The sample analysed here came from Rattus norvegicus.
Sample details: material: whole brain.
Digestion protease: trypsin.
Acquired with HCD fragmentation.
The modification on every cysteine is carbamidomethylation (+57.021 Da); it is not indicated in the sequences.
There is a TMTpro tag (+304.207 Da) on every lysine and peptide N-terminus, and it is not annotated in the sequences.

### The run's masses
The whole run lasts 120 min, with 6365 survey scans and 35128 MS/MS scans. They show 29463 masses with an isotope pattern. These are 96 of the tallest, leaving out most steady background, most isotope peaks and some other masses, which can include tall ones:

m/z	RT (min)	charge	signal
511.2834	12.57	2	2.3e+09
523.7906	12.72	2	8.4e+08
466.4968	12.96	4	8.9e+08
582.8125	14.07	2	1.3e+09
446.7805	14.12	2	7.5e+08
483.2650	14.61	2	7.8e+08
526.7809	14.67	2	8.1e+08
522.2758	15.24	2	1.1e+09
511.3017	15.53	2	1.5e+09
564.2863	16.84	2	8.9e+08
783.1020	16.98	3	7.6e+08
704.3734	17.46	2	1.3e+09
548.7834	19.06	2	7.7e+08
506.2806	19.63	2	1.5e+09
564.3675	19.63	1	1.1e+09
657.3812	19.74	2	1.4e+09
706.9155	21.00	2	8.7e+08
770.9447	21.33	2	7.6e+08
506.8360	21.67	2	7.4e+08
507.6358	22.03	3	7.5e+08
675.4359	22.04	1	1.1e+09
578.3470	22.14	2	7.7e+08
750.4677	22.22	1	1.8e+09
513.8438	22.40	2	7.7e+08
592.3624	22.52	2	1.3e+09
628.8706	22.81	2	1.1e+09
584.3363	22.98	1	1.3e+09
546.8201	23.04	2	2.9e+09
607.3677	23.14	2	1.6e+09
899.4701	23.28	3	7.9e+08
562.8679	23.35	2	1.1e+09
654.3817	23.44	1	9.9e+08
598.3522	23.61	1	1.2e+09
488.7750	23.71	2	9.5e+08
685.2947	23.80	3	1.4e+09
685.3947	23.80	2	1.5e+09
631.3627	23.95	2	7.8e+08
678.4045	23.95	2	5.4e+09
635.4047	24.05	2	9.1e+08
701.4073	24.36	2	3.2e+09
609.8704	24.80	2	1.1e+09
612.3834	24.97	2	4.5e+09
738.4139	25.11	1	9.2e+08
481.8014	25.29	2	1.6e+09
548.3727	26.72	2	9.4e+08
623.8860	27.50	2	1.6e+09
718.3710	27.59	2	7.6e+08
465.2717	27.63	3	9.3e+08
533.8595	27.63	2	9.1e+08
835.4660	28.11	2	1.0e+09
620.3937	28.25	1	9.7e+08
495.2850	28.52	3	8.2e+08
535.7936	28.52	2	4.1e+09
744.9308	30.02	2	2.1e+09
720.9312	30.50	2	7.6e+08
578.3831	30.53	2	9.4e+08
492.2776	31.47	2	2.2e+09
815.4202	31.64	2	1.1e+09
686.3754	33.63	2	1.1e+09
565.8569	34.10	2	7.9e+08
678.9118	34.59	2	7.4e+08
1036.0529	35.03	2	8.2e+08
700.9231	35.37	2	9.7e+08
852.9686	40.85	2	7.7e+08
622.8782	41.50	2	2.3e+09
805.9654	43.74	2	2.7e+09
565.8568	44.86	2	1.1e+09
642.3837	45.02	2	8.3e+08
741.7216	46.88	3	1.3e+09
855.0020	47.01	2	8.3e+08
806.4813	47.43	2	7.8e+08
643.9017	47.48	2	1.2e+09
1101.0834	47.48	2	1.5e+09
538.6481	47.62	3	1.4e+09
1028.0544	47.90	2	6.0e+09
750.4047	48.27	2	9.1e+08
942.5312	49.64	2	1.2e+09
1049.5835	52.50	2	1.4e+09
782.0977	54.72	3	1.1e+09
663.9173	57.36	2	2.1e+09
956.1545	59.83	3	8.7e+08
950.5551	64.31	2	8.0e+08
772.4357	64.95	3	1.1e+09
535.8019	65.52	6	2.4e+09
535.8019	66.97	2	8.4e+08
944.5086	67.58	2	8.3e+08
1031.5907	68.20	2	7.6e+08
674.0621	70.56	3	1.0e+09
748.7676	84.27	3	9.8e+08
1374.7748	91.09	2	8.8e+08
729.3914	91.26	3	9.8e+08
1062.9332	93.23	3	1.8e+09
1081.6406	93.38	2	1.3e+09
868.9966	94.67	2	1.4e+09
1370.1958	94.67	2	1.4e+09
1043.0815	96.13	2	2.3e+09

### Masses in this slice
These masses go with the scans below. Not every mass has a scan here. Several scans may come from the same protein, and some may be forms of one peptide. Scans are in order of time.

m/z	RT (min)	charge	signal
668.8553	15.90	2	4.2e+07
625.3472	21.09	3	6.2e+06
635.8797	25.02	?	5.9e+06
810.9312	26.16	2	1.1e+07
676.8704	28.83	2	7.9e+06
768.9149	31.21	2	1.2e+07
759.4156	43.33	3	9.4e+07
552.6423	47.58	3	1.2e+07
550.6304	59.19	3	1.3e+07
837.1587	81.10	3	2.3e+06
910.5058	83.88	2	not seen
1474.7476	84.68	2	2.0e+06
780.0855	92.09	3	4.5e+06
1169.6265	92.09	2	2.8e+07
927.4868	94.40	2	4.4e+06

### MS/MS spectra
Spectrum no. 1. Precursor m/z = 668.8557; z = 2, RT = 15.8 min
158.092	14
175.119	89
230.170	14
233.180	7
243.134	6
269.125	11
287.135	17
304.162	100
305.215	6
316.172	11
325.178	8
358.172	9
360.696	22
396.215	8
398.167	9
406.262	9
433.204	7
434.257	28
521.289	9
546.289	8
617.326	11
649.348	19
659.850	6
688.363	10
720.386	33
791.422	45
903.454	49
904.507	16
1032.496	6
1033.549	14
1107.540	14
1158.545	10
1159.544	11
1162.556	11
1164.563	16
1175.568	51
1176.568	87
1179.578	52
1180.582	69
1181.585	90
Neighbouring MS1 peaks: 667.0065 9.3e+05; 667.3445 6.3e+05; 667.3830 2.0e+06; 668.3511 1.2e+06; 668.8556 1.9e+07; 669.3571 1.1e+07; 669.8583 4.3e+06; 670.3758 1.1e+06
Putative peptide: ESQAALEER
Confidence: 99%
Competing matches: none found
Explained peaks:
y1-NH3 158.09
y1 175.12
LE internal 243.13
y2-NH3 287.14
y2 304.16
cleaved tag 305.22
SQAA internal 358.17
a1 406.26
y3 433.20
b1 434.26
b2 521.29
y4 546.29
y5 617.33
b3 649.35
precursor-H2O 2+ 659.85
y6 688.36
b4 720.39
b5 791.42
y8 903.45
b6 904.51
b7 1033.55

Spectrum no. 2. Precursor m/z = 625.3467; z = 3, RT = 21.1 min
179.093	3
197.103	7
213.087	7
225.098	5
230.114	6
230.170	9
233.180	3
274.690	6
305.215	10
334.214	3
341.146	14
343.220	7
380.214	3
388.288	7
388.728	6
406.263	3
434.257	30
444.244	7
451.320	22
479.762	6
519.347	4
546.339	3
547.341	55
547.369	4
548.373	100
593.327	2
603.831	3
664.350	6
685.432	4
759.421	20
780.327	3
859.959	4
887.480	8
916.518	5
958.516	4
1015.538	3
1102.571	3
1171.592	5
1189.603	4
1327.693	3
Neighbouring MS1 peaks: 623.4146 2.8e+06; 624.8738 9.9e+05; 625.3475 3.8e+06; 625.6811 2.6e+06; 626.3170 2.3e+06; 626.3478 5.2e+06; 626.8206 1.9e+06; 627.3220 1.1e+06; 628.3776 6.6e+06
Putative peptide: ELPDQAGSSHPK
Confidence: 99%
Competing matches: none found
Explained peaks:
SH-CO internal 197.10
PD internal 213.09
SH internal 225.10
y2 2+ 274.69
cleaved tag 305.22
PDQ internal 341.15
y3 2+ 343.22
a1 406.26
b1 434.26
y1 451.32
a2 519.35
b2 547.34
y2 548.37
y10 2+ 664.35
y3 685.43
b4 759.42
b5 887.48
y6 916.52
b6 958.52
b7 1015.54
b8 1102.57
b9-H2O 1171.59
b9 1189.60
y10 1327.69

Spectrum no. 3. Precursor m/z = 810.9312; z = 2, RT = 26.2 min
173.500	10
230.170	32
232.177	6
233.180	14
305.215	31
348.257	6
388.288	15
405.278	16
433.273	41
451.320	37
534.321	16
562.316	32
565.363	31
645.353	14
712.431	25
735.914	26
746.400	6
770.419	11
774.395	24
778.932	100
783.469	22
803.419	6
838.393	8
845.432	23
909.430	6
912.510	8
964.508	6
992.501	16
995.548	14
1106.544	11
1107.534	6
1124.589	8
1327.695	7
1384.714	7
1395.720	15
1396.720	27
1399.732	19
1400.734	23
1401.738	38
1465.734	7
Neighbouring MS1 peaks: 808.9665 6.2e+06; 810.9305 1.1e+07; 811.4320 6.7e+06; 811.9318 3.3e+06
Putative peptide: QEM[+15.9949]EAFNK
Confidence: 99%
Competing matches: none found
Explained peaks:
cleaved tag 305.22
a1 405.28
b1 433.27
y1 451.32
a2 534.32
b2 562.32
y2 565.36
b3-CH4SO 645.35
y3 712.43
b4-CH4SO 774.40
precursor-CH4SO 2+ 778.93
y4 783.47
b4 838.39
b5-CH4SO 845.43
b5 909.43
y5 912.51
b6-CH4SO 992.50
y6-CH4SO 995.55
b7-CH4SO 1106.54
y7-CH4SO 1124.59

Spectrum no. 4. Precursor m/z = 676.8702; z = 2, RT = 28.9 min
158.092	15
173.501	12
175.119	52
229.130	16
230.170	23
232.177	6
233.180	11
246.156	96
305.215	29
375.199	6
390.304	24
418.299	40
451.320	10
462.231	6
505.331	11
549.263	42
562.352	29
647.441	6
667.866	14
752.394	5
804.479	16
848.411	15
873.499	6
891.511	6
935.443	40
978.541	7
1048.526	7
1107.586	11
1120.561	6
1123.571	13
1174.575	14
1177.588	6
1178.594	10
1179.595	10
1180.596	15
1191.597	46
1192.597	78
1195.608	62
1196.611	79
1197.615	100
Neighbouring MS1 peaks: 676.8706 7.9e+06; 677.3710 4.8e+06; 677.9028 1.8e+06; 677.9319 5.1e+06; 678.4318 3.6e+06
Putative peptide: ISGLESSEAR
Confidence: 99%
Competing matches: none found
Explained peaks:
y1-NH3 158.09
y1 175.12
y2-NH3 229.13
y2 246.16
cleaved tag 305.22
y3 375.20
a1 390.30
b1 418.30
y4 462.23
b2 505.33
y5 549.26
b3 562.35
precursor-H2O 2+ 667.87
b5 804.48
y8 848.41
b6-H2O 873.50
b6 891.51
y9 935.44
b7 978.54
b8 1107.59

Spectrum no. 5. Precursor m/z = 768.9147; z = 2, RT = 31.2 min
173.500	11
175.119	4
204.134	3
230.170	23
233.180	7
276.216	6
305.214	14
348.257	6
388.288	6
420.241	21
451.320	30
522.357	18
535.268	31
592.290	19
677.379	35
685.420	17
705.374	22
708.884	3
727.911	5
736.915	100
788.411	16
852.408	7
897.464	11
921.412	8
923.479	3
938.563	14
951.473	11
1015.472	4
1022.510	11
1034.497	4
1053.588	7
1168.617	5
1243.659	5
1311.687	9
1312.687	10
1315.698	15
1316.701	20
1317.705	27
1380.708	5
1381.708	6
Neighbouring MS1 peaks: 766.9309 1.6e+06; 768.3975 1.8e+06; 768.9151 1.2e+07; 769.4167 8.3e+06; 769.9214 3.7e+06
Putative peptide: DDGIM[+15.9949]YAK
Confidence: 99%
Competing matches: none found
Explained peaks:
cleaved tag 305.21
b1 420.24
y1 451.32
y2 522.36
b2 535.27
b3 592.29
a4 677.38
y3 685.42
b4 705.37
precursor-CH4SO 2+ 736.92
b5-CH4SO 788.41
b5 852.41
y6-CH4SO 938.56
b6-CH4SO 951.47
b6 1015.47
b7-CH4SO 1022.51
y7-CH4SO 1053.59

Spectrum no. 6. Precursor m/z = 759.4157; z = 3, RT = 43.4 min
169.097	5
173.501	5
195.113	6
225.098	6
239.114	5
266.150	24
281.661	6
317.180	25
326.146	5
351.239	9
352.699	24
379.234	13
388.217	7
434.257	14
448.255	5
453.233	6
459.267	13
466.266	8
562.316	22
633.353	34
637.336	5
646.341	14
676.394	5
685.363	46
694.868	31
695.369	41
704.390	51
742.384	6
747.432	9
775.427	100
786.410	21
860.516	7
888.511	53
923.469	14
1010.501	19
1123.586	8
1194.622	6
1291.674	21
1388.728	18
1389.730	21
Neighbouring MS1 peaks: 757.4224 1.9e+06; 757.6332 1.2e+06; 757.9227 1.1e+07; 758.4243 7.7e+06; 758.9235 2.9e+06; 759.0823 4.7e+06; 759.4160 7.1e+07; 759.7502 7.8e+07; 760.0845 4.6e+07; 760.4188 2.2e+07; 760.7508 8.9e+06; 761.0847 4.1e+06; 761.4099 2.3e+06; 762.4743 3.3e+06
Putative peptide: EQAAALPPALSHTPEVQGR
Confidence: 99%
Competing matches: none found
Explained peaks:
PA internal 169.10
PP internal 195.11
SH internal 225.10
HT internal 239.11
PPA internal 266.15
SHT internal 326.15
ALPP internal 379.23
b1 434.26
y8-H2O 2+ 453.23
y4 459.27
PPALS internal 466.27
b2 562.32
b3 633.35
y12-H2O 2+ 637.34
y12 2+ 646.34
a4 676.39
y6 685.36
y13 2+ 694.87
y13 2+ isotope 695.37
b4 704.39
a5 747.43
b5 775.43
y7 786.41
a6 860.52
b6 888.51
y8 923.47
y9 1010.50
y10 1123.59
y11 1194.62
y12 1291.67
y13 1388.73
y13 isotope 1389.73

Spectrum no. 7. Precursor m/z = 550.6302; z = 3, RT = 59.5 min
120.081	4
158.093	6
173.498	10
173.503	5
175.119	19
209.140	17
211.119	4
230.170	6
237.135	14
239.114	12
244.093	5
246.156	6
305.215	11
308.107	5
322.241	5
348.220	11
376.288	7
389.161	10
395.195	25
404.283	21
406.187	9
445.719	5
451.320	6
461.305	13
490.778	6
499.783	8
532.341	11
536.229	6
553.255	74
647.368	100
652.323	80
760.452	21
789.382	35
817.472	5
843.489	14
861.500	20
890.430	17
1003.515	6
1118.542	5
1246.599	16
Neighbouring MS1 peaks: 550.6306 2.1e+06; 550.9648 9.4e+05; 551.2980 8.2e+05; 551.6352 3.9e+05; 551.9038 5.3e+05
Putative peptide: VGADLTHVFCAR
Confidence: 99%
Competing matches: none found
Explained peaks:
immonium F 120.08
y1-NH3 158.09
y1 175.12
HV-CO internal 209.14
TH-CO internal 211.12
HV internal 237.14
TH internal 239.11
GAD internal 244.09
y2 246.16
cleaved tag 305.22
FC internal 308.11
a1 376.29
y3-NH3 389.16
y6 2+ 395.20
b1 404.28
y3 406.19
y7 2+ 445.72
b2 461.31
b7-H2O 2+ 490.78
b7 2+ 499.78
b3 532.34
y4-NH3 536.23
y4 553.26
b4 647.37
y5 652.32
b5 760.45
y6 789.38
b6-H2O 843.49
b6 861.50
y7 890.43
y8 1003.52
y9 1118.54
y11 1246.60

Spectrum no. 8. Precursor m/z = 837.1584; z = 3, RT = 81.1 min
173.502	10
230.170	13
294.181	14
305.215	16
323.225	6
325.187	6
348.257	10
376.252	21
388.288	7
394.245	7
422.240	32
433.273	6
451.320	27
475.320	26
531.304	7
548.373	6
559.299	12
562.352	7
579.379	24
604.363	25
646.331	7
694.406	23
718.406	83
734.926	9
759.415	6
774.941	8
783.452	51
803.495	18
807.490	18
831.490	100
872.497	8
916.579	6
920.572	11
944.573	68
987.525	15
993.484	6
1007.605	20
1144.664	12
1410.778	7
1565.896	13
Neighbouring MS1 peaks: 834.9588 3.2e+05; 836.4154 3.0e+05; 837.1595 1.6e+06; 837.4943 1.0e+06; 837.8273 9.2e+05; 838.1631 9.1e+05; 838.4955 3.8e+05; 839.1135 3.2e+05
Putative peptide: AVENLIPPVQHSLLDQK
Confidence: 99%
Competing matches: none found
Explained peaks:
PPV internal 294.18
cleaved tag 305.22
PVQ internal 325.19
a1 348.26
b1 376.25
PPVQ internal 422.24
y1 451.32
b2 475.32
PPVQH internal 559.30
y2-NH3 562.35
y2 579.38
b3 604.36
PPVQHS internal 646.33
y3 694.41
b4 718.41
y10 2+ 734.93
y11-NH3 2+ 774.94
y11 2+ 783.45
a5 803.50
y4 807.49
b5 831.49
a6 916.58
y5 920.57
b6 944.57
y6 1007.61
y7 1144.66
y11 1565.90

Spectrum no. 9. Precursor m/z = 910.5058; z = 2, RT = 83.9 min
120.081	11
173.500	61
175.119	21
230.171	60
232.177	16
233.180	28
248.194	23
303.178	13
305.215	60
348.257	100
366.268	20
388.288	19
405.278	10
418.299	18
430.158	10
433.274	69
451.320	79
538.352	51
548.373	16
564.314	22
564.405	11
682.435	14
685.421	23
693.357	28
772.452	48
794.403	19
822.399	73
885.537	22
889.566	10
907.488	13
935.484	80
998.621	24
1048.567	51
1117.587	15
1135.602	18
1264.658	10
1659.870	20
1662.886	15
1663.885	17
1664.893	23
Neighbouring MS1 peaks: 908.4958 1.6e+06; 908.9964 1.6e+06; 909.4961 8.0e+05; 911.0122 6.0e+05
Putative peptide: QMEELLSFSK
Confidence: 99%
Competing matches: none found
Explained peaks:
immonium F 120.08
cleaved tag 305.22
a1 405.28
b1 433.27
y1 451.32
y2 538.35
b2 564.31
y3 685.42
b3 693.36
y4 772.45
a4 794.40
b4 822.40
y5 885.54
a5 907.49
b5 935.48
y6 998.62
b6 1048.57
b7-H2O 1117.59
b7 1135.60
b8-H2O 1264.66

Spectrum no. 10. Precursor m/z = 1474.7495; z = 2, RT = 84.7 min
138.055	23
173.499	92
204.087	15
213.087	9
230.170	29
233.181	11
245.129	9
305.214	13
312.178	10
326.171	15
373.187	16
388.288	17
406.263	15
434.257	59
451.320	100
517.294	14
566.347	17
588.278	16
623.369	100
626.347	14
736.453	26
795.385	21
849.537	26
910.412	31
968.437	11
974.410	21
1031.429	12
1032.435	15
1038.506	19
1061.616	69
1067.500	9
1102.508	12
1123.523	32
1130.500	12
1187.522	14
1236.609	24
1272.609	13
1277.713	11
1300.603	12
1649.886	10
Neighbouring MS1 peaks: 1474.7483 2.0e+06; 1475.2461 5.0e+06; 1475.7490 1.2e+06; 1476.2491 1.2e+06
Putative peptide: EM[+15.9949]YDDGVGLPFQSQPDLIGDK
Confidence: 99%
Competing matches: none found
Explained peaks:
PD internal 213.09
PF internal 245.13
cleaved tag 305.21
PDL internal 326.17
PFQ internal 373.19
a1 406.26
b1 434.26
y1 451.32
b2-CH4SO 517.29
y2 566.35
PFQSQ internal 588.28
y3 623.37
y4 736.45
b4-CH4SO 795.39
y5 849.54
b5-CH4SO 910.41
b5 974.41
b6 1031.43
b6 isotope 1032.44
y7 1061.62
a7 1102.51
b8-CH4SO 1123.52
b7 1130.50
b8 1187.52
b9-CH4SO 1236.61
a9 1272.61
b9 1300.60

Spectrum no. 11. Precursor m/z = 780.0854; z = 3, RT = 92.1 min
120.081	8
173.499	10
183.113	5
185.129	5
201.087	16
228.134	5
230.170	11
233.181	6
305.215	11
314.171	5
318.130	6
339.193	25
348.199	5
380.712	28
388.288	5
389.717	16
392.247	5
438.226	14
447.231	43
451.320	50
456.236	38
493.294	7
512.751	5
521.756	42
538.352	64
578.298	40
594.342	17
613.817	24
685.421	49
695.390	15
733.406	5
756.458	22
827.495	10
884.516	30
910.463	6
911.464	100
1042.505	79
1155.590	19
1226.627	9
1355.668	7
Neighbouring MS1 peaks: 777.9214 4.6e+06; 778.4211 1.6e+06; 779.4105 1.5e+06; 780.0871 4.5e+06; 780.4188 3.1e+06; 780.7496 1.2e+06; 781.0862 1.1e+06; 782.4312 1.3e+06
Putative peptide: STTTTDMIAEVGAAFSK
Confidence: 99%
Competing matches: none found
Explained peaks:
immonium F 120.08
IA internal 185.13
AE internal 201.09
VGA internal 228.13
cleaved tag 305.22
IAE internal 314.17
TTD internal 318.13
b1 392.25
y1 451.32
b2 493.29
y2 538.35
b3 594.34
y3 685.42
b4 695.39
y4 756.46
y5 827.50
y6 884.52
b6 911.46
b7 1042.51
b8 1155.59
b9 1226.63
b10 1355.67

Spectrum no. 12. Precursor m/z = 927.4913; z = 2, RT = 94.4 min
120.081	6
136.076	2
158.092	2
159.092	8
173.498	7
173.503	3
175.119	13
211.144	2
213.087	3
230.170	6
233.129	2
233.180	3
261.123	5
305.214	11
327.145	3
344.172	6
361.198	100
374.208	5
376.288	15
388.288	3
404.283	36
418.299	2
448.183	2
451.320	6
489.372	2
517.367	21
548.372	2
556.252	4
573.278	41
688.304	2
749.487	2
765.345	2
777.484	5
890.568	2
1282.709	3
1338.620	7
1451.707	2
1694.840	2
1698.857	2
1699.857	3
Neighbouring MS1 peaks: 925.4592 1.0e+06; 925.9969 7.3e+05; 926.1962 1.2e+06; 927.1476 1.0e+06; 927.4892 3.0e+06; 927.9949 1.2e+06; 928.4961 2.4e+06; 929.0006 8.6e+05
Putative peptide: VLPYIFEDPDWR
Confidence: 99%
Competing matches: none found
Explained peaks:
immonium F 120.08
immonium Y 136.08
y1-NH3 158.09
immonium W 159.09
y1 175.12
LP internal 211.14
DP internal 213.09
PY-CO internal 233.13
PY internal 261.12
cleaved tag 305.21
y2-NH3 344.17
y2 361.20
LPY internal 374.21
a1 376.29
b1 404.28
a2 489.37
b2 517.37
y4-NH3 556.25
y4 573.28
y5 688.30
a4 749.49
PYIFED internal 765.35
b4 777.48
b5 890.57

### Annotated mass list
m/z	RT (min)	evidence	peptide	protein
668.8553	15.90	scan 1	ESQAALEER	Oga
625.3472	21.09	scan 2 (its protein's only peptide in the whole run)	ELPDQAGSSHPK	Phactr2 (rests on one peptide)
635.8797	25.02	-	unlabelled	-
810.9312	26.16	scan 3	QEM[+15.9949]EAFNK	Sptbn2
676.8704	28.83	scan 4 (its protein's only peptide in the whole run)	ISGLESSEAR	Arfgap2 (rests on one peptide)
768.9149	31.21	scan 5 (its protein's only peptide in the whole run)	DDGIM[+15.9949]YAK	Nceh1 (rests on one peptide)
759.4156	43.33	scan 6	EQAAALPPALSHTPEVQGR	Sptbn2
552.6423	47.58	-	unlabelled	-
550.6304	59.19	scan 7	VGADLTHVFCAR	Naxd
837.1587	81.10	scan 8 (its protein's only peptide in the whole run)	AVENLIPPVQHSLLDQK	Wdr7 (rests on one peptide)
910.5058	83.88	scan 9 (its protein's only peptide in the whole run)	QMEELLSFSK	Tmem62 (rests on one peptide)
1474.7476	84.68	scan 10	EM[+15.9949]YDDGVGLPFQSQPDLIGDK	Oga
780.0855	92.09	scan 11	STTTTDMIAEVGAAFSK	Naxd
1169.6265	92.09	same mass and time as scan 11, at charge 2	STTTTDMIAEVGAAFSK	Naxd
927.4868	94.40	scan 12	VLPYIFEDPDWR	Hid1

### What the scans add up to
- Scans 1 and 10: 2 peptides of Protein O-GlcNAcase (Oga, Q8VIJ5). These scans cover residues 5-13 and 734-754 of its 916 residues.
- Scans 3 and 6: 2 peptides of Spectrin beta chain, non-erythrocytic 2 (Sptbn2, Q9QWN8). These scans cover residues 808-826 and 2229-2236 of its 2388 residues.
- Scans 7 and 11: 2 peptides of ATP-dependent (S)-NAD(P)H-hydrate dehydratase (Naxd, D4AAT7). These scans cover residues 95-106 and 323-339 of its 343 residues.